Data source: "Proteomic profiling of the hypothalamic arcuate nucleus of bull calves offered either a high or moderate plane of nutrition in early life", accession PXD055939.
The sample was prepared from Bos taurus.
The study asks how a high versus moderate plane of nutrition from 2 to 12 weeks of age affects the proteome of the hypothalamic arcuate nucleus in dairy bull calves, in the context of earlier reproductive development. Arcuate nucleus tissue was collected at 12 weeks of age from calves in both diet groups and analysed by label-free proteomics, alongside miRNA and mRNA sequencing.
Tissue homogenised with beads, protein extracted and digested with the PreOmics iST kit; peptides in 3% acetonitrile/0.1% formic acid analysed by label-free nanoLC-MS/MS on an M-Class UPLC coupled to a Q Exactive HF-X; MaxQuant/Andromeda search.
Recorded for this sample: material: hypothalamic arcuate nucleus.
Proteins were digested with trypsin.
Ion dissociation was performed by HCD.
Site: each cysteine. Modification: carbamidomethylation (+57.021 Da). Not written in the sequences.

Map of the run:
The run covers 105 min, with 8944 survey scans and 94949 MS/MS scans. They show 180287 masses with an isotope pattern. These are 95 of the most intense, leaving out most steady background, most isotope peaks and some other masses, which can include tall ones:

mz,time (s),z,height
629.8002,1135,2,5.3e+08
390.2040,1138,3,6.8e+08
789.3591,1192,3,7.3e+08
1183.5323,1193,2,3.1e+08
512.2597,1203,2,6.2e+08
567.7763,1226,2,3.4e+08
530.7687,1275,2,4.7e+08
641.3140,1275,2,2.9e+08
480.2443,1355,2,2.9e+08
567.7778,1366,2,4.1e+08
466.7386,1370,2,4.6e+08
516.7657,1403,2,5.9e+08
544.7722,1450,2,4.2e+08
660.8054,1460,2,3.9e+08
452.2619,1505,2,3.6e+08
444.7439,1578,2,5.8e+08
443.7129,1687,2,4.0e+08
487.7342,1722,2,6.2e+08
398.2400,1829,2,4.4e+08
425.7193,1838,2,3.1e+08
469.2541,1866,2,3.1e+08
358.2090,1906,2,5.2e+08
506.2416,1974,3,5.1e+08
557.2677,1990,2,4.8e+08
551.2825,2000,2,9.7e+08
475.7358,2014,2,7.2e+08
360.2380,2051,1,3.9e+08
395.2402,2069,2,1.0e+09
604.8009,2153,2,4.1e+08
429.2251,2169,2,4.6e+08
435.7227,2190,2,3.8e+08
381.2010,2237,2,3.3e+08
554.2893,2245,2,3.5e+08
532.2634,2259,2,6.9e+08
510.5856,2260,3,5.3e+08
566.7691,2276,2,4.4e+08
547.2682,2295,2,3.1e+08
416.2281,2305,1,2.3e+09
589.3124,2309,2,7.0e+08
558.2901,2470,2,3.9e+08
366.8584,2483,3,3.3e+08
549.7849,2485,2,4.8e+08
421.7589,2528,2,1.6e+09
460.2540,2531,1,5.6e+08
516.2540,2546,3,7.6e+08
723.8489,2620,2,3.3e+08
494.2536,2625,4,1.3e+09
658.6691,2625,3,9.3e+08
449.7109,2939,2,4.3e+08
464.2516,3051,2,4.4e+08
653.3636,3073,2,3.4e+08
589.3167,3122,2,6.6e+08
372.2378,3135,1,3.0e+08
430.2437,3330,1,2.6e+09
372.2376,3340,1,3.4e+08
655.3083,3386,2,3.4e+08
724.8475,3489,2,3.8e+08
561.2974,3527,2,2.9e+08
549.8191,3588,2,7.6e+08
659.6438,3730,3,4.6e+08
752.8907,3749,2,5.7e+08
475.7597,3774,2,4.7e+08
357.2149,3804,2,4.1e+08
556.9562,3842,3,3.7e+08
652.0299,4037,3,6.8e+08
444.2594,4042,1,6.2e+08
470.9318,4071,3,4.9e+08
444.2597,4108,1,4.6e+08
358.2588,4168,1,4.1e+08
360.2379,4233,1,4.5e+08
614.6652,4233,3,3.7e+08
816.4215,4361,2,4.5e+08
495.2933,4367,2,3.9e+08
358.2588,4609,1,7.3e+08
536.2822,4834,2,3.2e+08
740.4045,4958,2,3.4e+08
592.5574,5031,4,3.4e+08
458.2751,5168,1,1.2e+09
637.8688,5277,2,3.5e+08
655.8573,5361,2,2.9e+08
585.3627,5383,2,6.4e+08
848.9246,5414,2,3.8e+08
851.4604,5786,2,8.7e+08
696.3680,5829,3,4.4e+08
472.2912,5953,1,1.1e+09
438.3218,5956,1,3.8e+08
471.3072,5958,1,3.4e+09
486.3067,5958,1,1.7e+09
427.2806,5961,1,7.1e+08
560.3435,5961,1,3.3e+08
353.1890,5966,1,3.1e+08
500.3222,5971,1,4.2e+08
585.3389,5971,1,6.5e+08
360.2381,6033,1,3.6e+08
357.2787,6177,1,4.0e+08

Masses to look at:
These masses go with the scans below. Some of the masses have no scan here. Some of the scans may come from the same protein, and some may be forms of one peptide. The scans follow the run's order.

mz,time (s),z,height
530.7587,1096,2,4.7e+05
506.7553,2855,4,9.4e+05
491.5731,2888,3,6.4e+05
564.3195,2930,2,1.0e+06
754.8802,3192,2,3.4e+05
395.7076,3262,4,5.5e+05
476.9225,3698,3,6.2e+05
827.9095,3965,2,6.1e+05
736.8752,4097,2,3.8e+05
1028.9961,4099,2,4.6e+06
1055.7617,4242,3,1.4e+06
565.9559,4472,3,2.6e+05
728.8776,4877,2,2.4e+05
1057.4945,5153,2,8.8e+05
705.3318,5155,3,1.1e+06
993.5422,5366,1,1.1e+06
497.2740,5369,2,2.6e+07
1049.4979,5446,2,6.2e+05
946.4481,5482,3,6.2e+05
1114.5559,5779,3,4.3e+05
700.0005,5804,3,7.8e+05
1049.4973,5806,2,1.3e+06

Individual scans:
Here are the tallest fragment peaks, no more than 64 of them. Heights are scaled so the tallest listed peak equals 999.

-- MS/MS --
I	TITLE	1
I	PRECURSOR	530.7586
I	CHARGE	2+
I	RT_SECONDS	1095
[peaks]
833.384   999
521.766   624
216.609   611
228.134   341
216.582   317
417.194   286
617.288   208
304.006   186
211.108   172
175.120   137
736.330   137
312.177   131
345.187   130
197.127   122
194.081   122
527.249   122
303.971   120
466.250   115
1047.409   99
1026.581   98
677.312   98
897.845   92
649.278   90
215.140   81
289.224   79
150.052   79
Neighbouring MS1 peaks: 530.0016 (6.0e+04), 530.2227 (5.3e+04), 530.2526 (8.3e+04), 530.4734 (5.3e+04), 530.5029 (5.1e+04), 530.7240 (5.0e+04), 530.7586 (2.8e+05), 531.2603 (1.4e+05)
Explained peaks: nothing assigned
Putative IDs: no peptide assigned

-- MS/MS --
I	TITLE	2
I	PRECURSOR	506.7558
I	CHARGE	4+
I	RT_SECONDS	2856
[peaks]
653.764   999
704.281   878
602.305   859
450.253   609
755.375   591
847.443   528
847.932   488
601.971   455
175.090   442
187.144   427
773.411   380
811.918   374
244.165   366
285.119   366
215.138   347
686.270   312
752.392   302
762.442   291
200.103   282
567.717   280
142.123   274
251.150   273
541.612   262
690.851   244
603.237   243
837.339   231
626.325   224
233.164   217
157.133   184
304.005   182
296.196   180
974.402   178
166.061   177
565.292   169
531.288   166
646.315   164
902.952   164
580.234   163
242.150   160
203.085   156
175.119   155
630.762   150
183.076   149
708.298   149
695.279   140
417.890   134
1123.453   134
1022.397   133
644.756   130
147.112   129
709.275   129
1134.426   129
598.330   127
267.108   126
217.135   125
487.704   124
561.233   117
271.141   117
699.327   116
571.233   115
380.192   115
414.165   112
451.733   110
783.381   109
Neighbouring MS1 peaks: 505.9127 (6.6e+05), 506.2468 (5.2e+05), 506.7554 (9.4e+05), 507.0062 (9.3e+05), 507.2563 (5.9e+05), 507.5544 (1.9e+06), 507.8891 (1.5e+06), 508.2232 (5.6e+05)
Explained peaks:
y1 +R: 175.119
y4 +EQV: 531.288
y5 +D: 646.315
y6 +H: 783.381
y9³⁺ +RAQ: 380.192
y10²⁺ +L: 626.325
y10³⁺: 417.890
y11²⁺ +E: 690.851
y12²⁺ +E: 755.375
y13²⁺ +L: 811.918
y13³⁺: 541.612
y14²⁺ +A: 847.443
y14³⁺: 565.292
b2 +MA: 203.085
y15-NH3²⁺: 902.952
a2: 175.090
internal AQA: 271.141
Putative IDs:
  MAQALEELRAQHDEQVR, 99%

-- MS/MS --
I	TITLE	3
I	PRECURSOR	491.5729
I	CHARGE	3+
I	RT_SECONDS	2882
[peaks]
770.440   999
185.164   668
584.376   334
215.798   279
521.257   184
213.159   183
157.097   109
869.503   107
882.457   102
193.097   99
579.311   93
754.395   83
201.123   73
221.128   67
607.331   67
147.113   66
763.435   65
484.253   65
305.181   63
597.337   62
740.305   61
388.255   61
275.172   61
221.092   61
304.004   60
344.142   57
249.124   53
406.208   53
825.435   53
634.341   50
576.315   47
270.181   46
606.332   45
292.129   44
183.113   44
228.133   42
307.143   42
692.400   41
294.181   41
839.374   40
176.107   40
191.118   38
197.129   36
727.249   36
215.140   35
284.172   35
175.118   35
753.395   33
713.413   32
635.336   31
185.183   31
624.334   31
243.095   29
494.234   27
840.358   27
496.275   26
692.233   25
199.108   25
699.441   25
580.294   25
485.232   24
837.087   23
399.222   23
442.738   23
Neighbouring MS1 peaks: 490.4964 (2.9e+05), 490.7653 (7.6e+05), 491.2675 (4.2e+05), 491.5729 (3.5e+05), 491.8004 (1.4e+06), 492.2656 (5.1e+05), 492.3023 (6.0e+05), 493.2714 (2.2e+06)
Explained peaks:
y1 +K: 147.113
y3 +TG: 305.181
y5 +SE: 521.257
y6 +I: 634.341
b3 +DLN[+0.9840]: 344.142
b6 +HVC: 740.305
b7 +V: 839.374
a2: 201.123
Putative IDs:
  DLN[+0.9840]HVCVISETGK, 60%

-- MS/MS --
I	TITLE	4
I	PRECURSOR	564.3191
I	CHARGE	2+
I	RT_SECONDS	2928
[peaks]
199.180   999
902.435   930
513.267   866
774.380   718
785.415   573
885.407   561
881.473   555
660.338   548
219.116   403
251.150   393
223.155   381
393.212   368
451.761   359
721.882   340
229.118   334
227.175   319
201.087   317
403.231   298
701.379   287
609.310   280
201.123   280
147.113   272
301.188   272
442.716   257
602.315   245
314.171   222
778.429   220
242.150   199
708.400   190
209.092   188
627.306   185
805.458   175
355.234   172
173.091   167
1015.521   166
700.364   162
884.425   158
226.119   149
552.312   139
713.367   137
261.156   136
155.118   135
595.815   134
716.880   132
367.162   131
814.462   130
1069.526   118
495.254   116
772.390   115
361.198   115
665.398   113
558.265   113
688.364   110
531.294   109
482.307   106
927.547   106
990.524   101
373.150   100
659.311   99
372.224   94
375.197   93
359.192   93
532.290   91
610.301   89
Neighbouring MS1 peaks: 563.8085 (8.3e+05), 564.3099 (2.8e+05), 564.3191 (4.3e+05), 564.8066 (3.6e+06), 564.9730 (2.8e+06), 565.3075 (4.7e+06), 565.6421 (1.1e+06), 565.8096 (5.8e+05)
Explained peaks:
y1 +K: 147.113
y3 +PG: 301.188
y4 +A: 372.224
y6 +TE: 602.315
y7 +V: 701.379
y8 +L: 814.462
y9 +L: 927.547
b2 +AE: 201.087
b3 +L: 314.171
a2: 173.091
Putative IDs:
  AELLVTEAPGK, 90%

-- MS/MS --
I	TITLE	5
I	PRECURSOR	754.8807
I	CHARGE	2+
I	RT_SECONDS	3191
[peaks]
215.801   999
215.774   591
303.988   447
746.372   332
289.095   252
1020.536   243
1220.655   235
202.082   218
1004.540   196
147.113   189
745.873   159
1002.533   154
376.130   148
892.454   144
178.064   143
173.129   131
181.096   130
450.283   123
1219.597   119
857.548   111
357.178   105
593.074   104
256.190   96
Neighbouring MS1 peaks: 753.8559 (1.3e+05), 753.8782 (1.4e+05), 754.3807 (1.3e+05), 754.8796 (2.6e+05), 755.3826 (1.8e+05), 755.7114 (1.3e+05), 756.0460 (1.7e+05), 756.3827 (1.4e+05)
Explained peaks:
y1 +K: 147.113
y3 +FR: 450.283
y8: 1020.536
y10 +SL: 1220.655
b2 +CQ: 289.095
b3 +S: 376.130
y8-H2O: 1002.533
p-H2O²⁺: 745.873
p-NH3²⁺: 746.372
Putative IDs:
  CQSLQEELAFRK, 90%

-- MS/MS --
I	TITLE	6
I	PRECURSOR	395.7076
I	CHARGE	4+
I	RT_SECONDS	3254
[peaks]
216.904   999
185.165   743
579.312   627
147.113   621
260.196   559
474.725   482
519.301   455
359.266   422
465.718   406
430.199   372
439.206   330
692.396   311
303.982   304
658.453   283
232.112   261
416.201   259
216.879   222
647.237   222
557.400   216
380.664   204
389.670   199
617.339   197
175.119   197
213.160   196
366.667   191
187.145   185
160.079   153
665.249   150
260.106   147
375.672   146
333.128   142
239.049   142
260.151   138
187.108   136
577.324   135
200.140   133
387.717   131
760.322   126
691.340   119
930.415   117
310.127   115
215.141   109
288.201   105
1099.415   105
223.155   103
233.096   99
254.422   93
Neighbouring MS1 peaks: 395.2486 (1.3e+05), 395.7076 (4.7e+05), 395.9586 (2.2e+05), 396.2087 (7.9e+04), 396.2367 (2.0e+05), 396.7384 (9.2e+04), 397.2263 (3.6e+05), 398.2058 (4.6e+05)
Explained peaks:
y1 +K: 147.113
y2 +L: 260.196
y3 +V: 359.266
y4 +C: 519.301
y4²⁺: 260.151
b6: 665.249
b6²⁺: 333.128
b7²⁺ +I: 389.670
b8²⁺ +V: 439.206
b9²⁺ +A: 474.725
b6-H2O: 647.237
b7-H2O: 760.322
b7-H2O²⁺: 380.664
b8-H2O²⁺: 430.199
b9-H2O: 930.415
b9-H2O²⁺: 465.718
internal IV-CO: 185.165
internal IV: 213.160
internal CV-CO: 232.112
internal CV: 260.106
Putative IDs:
  EM[+15.9949]GGHHIVALCVLK, 75%
  EM[+15.9949]GGHHLVALCVLK, 20%
The I/L forms fit the peaks equally well.

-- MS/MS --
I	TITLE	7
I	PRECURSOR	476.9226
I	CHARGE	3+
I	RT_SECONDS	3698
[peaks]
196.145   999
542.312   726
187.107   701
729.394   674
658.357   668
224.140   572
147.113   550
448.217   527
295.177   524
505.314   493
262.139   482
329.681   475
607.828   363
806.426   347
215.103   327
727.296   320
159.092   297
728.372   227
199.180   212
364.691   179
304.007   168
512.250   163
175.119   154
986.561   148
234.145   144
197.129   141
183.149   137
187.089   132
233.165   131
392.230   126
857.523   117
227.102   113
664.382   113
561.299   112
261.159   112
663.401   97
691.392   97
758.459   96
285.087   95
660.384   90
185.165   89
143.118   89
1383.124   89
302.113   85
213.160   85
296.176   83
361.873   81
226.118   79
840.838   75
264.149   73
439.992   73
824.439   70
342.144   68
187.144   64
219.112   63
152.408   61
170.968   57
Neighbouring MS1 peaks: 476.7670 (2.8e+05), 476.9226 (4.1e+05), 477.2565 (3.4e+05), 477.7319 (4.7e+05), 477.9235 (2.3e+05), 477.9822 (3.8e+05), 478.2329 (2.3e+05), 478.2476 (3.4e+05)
Explained peaks:
y1 +K: 147.113
y6: 758.459
y7 +V: 857.523
y8 +E: 986.561
y9²⁺ +P: 542.312
y10²⁺ +M: 607.828
b2 +DV: 215.103
b9-NH3²⁺: 512.250
a2: 187.107
Putative IDs:
  DVMPEVNRVLEK, 99%

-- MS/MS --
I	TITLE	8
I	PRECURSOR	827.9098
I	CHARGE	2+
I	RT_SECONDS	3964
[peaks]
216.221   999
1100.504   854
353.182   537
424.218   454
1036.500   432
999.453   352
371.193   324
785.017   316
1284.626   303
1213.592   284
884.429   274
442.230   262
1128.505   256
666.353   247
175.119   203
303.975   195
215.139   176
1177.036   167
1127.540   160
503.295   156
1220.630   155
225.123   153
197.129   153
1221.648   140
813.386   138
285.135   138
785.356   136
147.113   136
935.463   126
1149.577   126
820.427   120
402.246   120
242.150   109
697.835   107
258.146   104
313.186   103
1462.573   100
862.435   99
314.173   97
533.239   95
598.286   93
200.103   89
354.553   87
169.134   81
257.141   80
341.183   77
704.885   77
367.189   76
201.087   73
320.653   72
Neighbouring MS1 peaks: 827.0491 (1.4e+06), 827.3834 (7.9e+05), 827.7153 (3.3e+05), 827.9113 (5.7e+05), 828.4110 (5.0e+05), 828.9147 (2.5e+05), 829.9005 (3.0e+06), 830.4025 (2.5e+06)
Explained peaks:
y1 +R: 175.119
y3 +NL: 402.246
y4 +T: 503.295
y5 +Y: 666.353
y6 +M[+15.9949]: 813.386
y7 +A: 884.429
y8 +D: 999.453
y9 +T: 1100.504
y10 +L: 1213.592
y11 +A: 1284.626
b3 +ELQ: 371.193
b4 +A: 442.230
y7-CH4SO: 820.427
y8-CH4SO: 935.463
y9-CH4SO: 1036.500
y11-CH4SO: 1220.630
y12-H2O²⁺: 697.835
b2-H2O: 225.123
b3-H2O: 353.182
b4-H2O: 424.218
a2: 215.139
internal QA: 200.103
internal LQ: 242.150
internal LQA: 313.186
Putative IDs:
  ELQALTDAM[+15.9949]YTNLR, 99%

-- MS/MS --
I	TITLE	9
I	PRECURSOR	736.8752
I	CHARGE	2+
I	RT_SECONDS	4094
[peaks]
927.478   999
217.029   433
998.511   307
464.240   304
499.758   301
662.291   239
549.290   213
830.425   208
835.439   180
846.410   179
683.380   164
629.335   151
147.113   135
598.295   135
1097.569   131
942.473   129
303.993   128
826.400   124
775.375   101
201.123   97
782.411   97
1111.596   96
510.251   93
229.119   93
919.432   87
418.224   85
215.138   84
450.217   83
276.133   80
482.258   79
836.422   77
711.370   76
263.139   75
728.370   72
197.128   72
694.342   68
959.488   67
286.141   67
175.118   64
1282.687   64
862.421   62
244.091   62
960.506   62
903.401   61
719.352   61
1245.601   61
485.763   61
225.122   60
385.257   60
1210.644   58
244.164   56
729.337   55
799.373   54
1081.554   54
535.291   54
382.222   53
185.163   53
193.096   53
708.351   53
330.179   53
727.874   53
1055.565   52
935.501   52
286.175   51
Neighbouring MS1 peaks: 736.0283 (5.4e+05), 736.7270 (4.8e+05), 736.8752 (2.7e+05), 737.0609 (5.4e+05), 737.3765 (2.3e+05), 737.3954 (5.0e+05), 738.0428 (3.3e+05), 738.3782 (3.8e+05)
Explained peaks:
y1 +R: 175.118
y6: 662.291
y7 +L: 775.375
y8 +A: 846.410
y9 +L: 959.488
b2 +EV: 229.119
b10: 1055.565
y6-CH4SO: 598.295
y8-CH4SO: 782.411
y9-NH3: 942.473
y11-CH4SO: 1081.554
a2: 201.123
p-H2O²⁺: 727.874
p-NH3²⁺: 728.370
Putative IDs:
  EVVADLALPM[+15.9949]ADGR, 99%

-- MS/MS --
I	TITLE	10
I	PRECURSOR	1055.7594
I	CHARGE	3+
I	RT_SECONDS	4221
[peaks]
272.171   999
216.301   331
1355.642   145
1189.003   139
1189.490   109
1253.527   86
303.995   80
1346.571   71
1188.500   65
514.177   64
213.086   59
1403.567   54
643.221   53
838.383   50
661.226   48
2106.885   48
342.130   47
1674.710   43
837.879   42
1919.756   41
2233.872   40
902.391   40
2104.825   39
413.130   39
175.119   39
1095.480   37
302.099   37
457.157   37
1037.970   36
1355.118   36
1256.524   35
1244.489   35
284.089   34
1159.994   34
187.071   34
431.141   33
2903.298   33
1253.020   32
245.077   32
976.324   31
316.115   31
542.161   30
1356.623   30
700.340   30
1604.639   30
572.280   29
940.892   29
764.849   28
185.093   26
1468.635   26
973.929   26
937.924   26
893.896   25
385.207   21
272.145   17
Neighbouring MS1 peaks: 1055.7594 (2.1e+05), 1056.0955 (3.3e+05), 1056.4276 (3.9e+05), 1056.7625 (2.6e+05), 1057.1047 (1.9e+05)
Explained peaks:
y1 +R: 175.119
y2 +P: 272.171
y5 +QGD: 572.280
y6 +Q: 700.340
y14²⁺: 837.879
y15²⁺ +E: 902.391
y16²⁺ +A: 937.924
y18²⁺ +EA: 1037.970
y19²⁺ +D: 1095.480
y20²⁺ +E: 1159.994
y21²⁺ +G: 1188.500
y22²⁺ +E: 1253.020
y25²⁺ +N[+0.9840]GE: 1403.567
b6: 661.226
b9 +EGE: 976.324
y15-NH3²⁺: 893.896
y22-NH3²⁺: 1244.489
b2-H2O: 213.086
b3-H2O: 342.130
b4-H2O: 457.157
b5-H2O: 514.177
b6-H2O: 643.221
internal GE: 187.071
internal EN[+0.9840]: 245.077
internal EN[+0.9840]G-H2O: 284.089
internal EN[+0.9840]G: 302.099
internal GEE: 316.115
internal EN[+0.9840]GE: 431.141
y14²⁺ M+1: 838.383
y21²⁺ M+1: 1189.003
y22²⁺ M+1: 1253.527
Putative IDs:
  ETEN[+0.9840]GEEGEDEAAEFGEEDLFHQQGDPR, 85%

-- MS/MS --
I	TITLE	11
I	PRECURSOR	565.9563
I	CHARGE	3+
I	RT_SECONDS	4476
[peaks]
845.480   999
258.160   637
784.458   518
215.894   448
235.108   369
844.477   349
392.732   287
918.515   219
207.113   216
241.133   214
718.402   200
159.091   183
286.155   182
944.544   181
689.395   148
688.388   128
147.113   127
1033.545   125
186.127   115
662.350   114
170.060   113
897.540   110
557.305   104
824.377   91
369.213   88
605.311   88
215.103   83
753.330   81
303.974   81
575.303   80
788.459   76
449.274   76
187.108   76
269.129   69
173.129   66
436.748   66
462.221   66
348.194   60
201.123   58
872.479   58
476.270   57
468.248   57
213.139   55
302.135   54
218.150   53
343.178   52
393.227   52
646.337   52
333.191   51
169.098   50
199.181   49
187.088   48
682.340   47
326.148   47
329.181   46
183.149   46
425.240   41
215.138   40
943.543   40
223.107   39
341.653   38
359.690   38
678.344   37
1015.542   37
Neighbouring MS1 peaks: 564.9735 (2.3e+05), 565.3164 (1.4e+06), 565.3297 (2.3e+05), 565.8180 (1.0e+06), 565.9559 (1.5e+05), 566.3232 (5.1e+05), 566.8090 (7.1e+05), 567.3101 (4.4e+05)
Explained peaks:
y1 +K: 147.113
y2 +W: 333.191
y5 +SLE: 662.350
y7 +PI: 872.479
y7²⁺: 436.748
y8 +A: 943.543
b6²⁺: 341.653
b7 +A: 753.330
b8 +A: 824.377
b13²⁺: 682.340
y3-NH3²⁺: 223.107
y4-H2O: 557.305
imm W: 159.091
Putative IDs:
  CLVHDGAAPISLEWK, 90%
Likely co-fragmented peptide: WVGVILDEAK (2+), giving y2 218.150, b2 286.155, b3 343.178, y4 462.221, y5 575.303, y6 688.388, y8 844.477

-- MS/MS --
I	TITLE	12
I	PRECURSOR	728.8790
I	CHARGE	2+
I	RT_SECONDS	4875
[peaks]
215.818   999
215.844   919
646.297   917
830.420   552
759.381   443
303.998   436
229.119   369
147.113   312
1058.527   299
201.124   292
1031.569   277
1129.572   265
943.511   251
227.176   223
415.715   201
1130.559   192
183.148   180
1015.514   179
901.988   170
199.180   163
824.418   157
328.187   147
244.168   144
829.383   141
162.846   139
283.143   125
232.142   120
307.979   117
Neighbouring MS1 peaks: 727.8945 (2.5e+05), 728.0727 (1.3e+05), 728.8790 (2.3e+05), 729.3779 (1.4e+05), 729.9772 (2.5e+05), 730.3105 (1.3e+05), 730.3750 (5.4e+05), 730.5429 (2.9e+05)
Relative to scan 9, the neutral mass is about 15.99 Da lighter. Shared peaks include that scan's b2. Moved by the same mass: scan 9's y6 to 646.297, y7 to 759.381, y8 to 830.420, y9 to 943.511.
Explained peaks:
y2 +GR: 232.142
y6: 646.297
y7 +L: 759.381
y8 +A: 830.420
y8²⁺: 415.715
y9 +L: 943.511
y10 +D: 1058.527
y11 +A: 1129.572
b2 +EV: 229.119
b3 +V: 328.187
a2: 201.124
Putative IDs:
  EVVADLALPMADGR, 99%

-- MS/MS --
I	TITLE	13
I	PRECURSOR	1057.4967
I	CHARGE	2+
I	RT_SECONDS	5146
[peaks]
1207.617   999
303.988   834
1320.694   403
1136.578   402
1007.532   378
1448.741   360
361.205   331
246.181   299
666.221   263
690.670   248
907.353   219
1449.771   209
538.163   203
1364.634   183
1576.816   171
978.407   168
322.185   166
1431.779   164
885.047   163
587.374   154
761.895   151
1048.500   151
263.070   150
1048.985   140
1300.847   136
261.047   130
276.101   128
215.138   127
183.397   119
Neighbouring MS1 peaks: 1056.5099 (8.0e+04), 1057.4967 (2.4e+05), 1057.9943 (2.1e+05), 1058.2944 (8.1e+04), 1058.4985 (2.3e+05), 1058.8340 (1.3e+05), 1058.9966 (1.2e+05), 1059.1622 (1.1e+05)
Explained peaks:
y2 +VK: 246.181
y3 +D: 361.205
y5 +LL: 587.374
y8 +YQE: 1007.532
y9 +E: 1136.578
y10 +A: 1207.617
y11 +L: 1320.694
y12 +Q: 1448.741
y13 +Q: 1576.816
b2 +DM[+15.9949]: 263.070
b4 +M[+15.9949]Q: 538.163
b5 +Q: 666.221
b7 +QL: 907.353
b8 +A: 978.407
p-H2O²⁺: 1048.500
p-NH3²⁺: 1048.985
internal M[+15.9949]Q: 276.101
Putative IDs:
  DM[+15.9949]M[+15.9949]QQQLAEYQELLDVK, 99%

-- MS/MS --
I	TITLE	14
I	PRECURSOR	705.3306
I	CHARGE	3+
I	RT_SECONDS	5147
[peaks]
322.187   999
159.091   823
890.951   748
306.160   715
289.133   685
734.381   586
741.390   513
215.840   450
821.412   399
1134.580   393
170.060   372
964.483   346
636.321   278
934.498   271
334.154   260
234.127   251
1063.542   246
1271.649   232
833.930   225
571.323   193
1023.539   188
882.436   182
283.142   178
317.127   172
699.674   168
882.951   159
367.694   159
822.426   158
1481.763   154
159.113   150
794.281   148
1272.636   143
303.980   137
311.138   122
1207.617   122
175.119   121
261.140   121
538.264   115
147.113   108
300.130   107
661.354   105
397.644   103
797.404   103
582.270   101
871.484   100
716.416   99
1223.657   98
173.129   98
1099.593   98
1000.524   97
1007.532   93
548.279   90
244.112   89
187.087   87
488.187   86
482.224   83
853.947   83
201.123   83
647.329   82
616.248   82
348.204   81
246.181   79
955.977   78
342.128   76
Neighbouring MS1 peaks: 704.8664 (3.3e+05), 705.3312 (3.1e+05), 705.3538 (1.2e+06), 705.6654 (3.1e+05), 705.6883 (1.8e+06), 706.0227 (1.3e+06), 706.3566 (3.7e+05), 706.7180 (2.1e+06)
The same neutral mass as scan 13, at another charge and at about the same time. Recurring here: scan 13's y2, y8 and y10.
Explained peaks:
y1 +K: 147.113
y2 +V: 246.181
y6: 716.416
y8 +YQ: 1007.532
y10 +AE: 1207.617
b6: 794.281
Putative IDs:
  DM[+15.9949]M[+15.9949]QQQLAEYQELLDVK, 90%
Likely co-fragmented peptide: WFNGQPIHAELSPVTDFR (3+), giving y1 175.119, y2 322.187, b2 334.154, y4 538.264, y6 734.381, y7 821.412, y8 934.498, y9 1063.542, y10 1134.580, y13 1481.763

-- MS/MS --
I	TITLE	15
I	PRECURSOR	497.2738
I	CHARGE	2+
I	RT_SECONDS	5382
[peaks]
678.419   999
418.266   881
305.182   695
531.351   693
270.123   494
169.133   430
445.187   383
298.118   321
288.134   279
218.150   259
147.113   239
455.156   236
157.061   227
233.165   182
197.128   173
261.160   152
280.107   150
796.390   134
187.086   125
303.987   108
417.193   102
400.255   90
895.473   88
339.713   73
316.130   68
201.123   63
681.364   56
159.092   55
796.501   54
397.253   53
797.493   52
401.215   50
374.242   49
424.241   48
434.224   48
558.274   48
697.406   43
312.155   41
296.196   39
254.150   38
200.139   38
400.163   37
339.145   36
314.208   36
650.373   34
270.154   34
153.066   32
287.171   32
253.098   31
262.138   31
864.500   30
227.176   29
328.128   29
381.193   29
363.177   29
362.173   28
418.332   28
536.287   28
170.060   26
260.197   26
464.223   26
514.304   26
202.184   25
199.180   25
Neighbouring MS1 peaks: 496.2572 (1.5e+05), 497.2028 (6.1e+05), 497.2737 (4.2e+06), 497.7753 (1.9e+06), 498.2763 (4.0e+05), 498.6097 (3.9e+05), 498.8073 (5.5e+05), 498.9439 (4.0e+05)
Explained peaks:
y1 +K: 147.113
y2 +A: 218.150
y3 +S: 305.182
y4 +L: 418.266
y5 +L: 531.351
y6 +F: 678.419
y6²⁺: 339.713
y7 +W: 864.500
b2 +EW: 316.130
y2-H2O: 200.139
y2-NH3: 201.123
y3-H2O: 287.171
y4-H2O: 400.255
y7-NH3²⁺: 424.241
b2-H2O: 298.118
b3-H2O: 445.187
b4-H2O: 558.274
a2: 288.134
internal LL-CO: 199.180
internal LL: 227.176
internal FL-CO: 233.165
internal FL: 261.160
internal LLS-H2O: 296.196
internal LLS: 314.208
internal FLL: 374.242
imm W: 159.092
Putative IDs:
  EWFLLSAK, 99%

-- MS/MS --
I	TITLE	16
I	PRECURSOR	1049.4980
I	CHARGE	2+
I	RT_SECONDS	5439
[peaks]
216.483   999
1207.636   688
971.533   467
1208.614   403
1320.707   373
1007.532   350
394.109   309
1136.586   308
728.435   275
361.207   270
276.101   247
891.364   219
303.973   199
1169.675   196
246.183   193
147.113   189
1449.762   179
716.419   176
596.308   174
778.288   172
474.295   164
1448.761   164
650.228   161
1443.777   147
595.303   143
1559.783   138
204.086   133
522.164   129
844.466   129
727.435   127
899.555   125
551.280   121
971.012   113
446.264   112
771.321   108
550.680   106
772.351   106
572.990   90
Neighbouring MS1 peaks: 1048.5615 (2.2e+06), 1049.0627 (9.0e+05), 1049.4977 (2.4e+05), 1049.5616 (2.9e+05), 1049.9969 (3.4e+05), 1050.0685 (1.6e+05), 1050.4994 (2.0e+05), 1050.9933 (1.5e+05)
Relative to scan 14, the neutral mass is about 15.99 Da lighter. Shared peaks include that scan's y1, y2, y6, y8 and y10. Shifted by that mass: that scan's b6 to 778.288.
Explained peaks:
y1 +K: 147.113
y2 +V: 246.183
y3 +D: 361.207
y4 +L: 474.295
y6 +EL: 716.419
y7 +Q: 844.466
y8 +Y: 1007.532
y9 +E: 1136.586
y10 +A: 1207.636
y11 +L: 1320.707
y12 +Q: 1448.761
b3 +DMM[+15.9949]: 394.109
b4 +Q: 522.164
b5 +Q: 650.228
b6 +Q: 778.288
b7 +L: 891.364
y10-H2O²⁺: 595.303
y13-NH3: 1559.783
internal M[+15.9949]Q: 276.101
y12 M+1: 1449.762
Putative IDs:
  DMM[+15.9949]QQQLAEYQELLDVK, 70%
  DM[+15.9949]MQQQLAEYQELLDVK, 30%
Too few site-determining ions to place the modification firmly.

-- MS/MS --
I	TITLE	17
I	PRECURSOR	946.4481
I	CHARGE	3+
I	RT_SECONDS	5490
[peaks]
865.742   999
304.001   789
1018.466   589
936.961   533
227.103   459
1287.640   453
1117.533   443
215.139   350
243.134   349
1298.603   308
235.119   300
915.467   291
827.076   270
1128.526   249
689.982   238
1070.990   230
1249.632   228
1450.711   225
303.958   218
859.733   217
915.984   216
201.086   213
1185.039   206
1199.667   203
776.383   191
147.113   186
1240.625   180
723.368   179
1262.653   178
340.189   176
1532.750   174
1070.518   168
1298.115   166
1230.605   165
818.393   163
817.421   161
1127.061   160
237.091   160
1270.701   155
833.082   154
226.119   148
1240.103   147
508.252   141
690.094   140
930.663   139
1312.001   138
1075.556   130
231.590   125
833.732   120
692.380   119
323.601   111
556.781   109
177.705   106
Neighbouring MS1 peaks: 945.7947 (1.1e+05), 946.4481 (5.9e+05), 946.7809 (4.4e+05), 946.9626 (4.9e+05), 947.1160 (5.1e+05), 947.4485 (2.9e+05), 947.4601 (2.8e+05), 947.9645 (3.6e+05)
Explained peaks:
y1 +K: 147.113
y13²⁺: 723.368
y14 +S: 1532.750
y15²⁺ +T: 817.421
y17²⁺ +PV: 915.467
y20²⁺ +GSS[+79.9663]: 1070.990
y21²⁺ +D: 1128.526
y22²⁺ +L: 1185.039
y24²⁺ +PE: 1298.115
y24³⁺: 865.742
b2 +IE: 243.134
b3 +P: 340.189
a2: 215.139
Putative IDs:
  IEPELDGSS[+79.9663]PVTSHDSSTNGLINFIK, 60%
  IEPELDGS[+79.9663]SPVTSHDSSTNGLINFIK, 15%
Too few site-determining ions to place the modification firmly.

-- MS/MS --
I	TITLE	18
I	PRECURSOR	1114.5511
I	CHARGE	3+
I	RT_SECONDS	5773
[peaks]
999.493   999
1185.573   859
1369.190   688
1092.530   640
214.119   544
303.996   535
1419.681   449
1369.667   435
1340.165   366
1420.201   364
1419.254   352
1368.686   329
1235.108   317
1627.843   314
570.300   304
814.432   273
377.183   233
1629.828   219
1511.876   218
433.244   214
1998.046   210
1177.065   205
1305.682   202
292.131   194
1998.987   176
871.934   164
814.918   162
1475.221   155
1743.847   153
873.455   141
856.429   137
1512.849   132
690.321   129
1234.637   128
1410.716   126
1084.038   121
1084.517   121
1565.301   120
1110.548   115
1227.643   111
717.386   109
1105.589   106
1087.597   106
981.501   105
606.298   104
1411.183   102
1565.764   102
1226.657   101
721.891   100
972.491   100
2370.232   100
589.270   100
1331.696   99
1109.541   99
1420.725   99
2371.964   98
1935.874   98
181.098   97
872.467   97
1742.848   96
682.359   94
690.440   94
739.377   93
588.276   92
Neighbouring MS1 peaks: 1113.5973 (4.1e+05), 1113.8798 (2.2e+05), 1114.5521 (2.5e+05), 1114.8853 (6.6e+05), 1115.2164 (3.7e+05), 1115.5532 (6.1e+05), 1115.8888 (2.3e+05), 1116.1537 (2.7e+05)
Explained peaks:
y4: 433.244
y5 +H: 570.300
y9: 1087.597
y10 +F: 1234.637
y11 +A: 1305.682
y12²⁺ +H: 721.891
y14 +GQ: 1627.843
y14²⁺: 814.432
y15 +N[+0.9840]: 1742.848
y15²⁺: 871.934
y18²⁺ +PGT: 999.493
y20²⁺ +GE: 1092.530
y21²⁺ +W: 1185.573
y22²⁺ +V: 1235.108
y24²⁺ +PI: 1340.165
y25²⁺ +G: 1368.686
b2 +VN: 214.119
b3 +Y: 377.183
b5 +QT: 606.298
b8 +GPI: 873.455
y21-NH3²⁺: 1177.065
y26-NH3²⁺: 1410.716
b5-H2O: 588.276
b5-NH3: 589.270
b8-NH3: 856.429
internal YQ: 292.131
internal PIVWGE: 682.359
y25²⁺ M+1: 1369.190
y15 M+1: 1743.847
Putative IDs:
  VNYQTGPIVWGEPGTN[+0.9840]GQHAFYQLIHQGTK, 98%

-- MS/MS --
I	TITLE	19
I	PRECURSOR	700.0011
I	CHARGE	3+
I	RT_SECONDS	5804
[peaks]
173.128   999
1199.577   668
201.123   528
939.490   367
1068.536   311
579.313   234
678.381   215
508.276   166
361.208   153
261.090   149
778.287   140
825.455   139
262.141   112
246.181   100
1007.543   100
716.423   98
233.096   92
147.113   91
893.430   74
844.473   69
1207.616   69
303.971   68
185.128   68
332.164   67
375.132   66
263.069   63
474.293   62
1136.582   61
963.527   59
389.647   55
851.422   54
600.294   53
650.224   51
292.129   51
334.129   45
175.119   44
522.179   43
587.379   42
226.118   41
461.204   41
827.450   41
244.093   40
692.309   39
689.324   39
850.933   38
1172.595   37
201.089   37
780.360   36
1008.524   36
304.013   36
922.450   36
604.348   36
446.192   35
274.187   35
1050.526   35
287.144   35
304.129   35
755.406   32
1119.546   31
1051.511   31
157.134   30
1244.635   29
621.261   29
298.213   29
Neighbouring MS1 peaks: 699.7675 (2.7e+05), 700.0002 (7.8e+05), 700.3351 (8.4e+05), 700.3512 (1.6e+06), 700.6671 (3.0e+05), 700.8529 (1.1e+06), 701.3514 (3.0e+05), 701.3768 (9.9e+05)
Relative to scan 14, the neutral mass is about 15.99 Da lighter. The peaks in common include scan 14's y1, y2, y6, y8 and y10. Moved by the same mass: that scan's b6 to 778.287.
Explained peaks:
y1 +K: 147.113
y2 +V: 246.181
y3 +D: 361.208
y4 +L: 474.293
y5 +L: 587.379
y6 +E: 716.423
y7 +Q: 844.473
y8 +Y: 1007.543
y9 +E: 1136.582
y10 +A: 1207.616
b2 +DM[+15.9949]: 263.069
b5 +MQQ: 650.224
b6 +Q: 778.287
y7-NH3: 827.450
y9-NH3: 1119.546
Putative IDs:
  DM[+15.9949]MQQQLAEYQELLDVK, 90%
  DMM[+15.9949]QQQLAEYQELLDVK, 5%
Too few site-determining ions to place the modification firmly.
Likely co-fragmented peptide: TVMENFVAFVDK (2+), giving b2 201.123, y2 262.141, b3 332.164, b4 461.204, y4 508.276, y5 579.313, y6 678.381, y7 825.455, y8 939.490, y9 1068.536, y10 1199.577

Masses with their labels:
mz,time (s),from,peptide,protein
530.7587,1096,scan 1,unassigned,-
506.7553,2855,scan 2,MAQALEELRAQHDEQVR,LMNB2
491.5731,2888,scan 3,DLN[+0.9840]HVCVISETGK (uncertain),"HPRT1, if the peptide is right"
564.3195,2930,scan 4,AELLVTEAPGK,HSPG2
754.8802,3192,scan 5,CQSLQEELAFRK,LMNB2
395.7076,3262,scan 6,EM[+15.9949]GGHHIVALCVLK (I or L uncertain),HPRT1
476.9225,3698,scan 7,DVMPEVNRVLEK,GPI
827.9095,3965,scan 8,ELQALTDAM[+15.9949]YTNLR,PTGIS
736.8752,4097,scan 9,EVVADLALPM[+15.9949]ADGR,PTGIS
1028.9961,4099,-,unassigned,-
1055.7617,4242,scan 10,ETEN[+0.9840]GEEGEDEAAEFGEEDLFHQQGDPR,LMNB2
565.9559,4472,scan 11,CLVHDGAAPISLEWK,HSPG2
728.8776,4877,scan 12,EVVADLALPMADGR,PTGIS
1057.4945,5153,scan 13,DM[+15.9949]M[+15.9949]QQQLAEYQELLDVK,LMNB2
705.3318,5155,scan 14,DM[+15.9949]M[+15.9949]QQQLAEYQELLDVK,LMNB2
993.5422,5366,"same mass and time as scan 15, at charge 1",EWFLLSAK,GPI
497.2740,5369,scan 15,EWFLLSAK,GPI
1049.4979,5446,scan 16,DMM[+15.9949]QQQLAEYQELLDVK (site uncertain),LMNB2
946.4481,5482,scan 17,IEPELDGSS[+79.9663]PVTSHDSSTNGLINFIK (uncertain),"GPI, if the peptide is right"
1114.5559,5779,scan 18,VNYQTGPIVWGEPGTN[+0.9840]GQHAFYQLIHQGTK,GPI
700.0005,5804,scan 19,DM[+15.9949]MQQQLAEYQELLDVK (site uncertain),LMNB2
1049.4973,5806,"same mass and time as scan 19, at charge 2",DM[+15.9949]MQQQLAEYQELLDVK (site uncertain),LMNB2

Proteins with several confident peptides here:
- Scans 2, 5, 10, 13, 14, 16 and 19: 4 peptides of Lamin-B2 (LMNB2, F1MJI7). These scans cover residues 216-227, 260-276, 369-385 and 592-619 of its 628 residues.
- Scans 4 and 11: 2 peptides of Basement membrane-specific heparan sulfate proteoglycan core protein (HSPG2, A0AAA9TDR0). These scans cover residues 1761-1771 and 3054-3068 of its 4401 residues.
- Scans 7, 15 and 18: 3 peptides of Glucose-6-phosphate isomerase (GPI, Q3ZBD7). These scans cover residues 117-128, 227-234 and 371-400 of its 557 residues. Scan 17 may belong here too.
- Scans 8, 9 and 12: 2 peptides of Prostacyclin synthase (PTGIS, Q29626). These scans cover residues 132-145 and 360-373 of its 500 residues.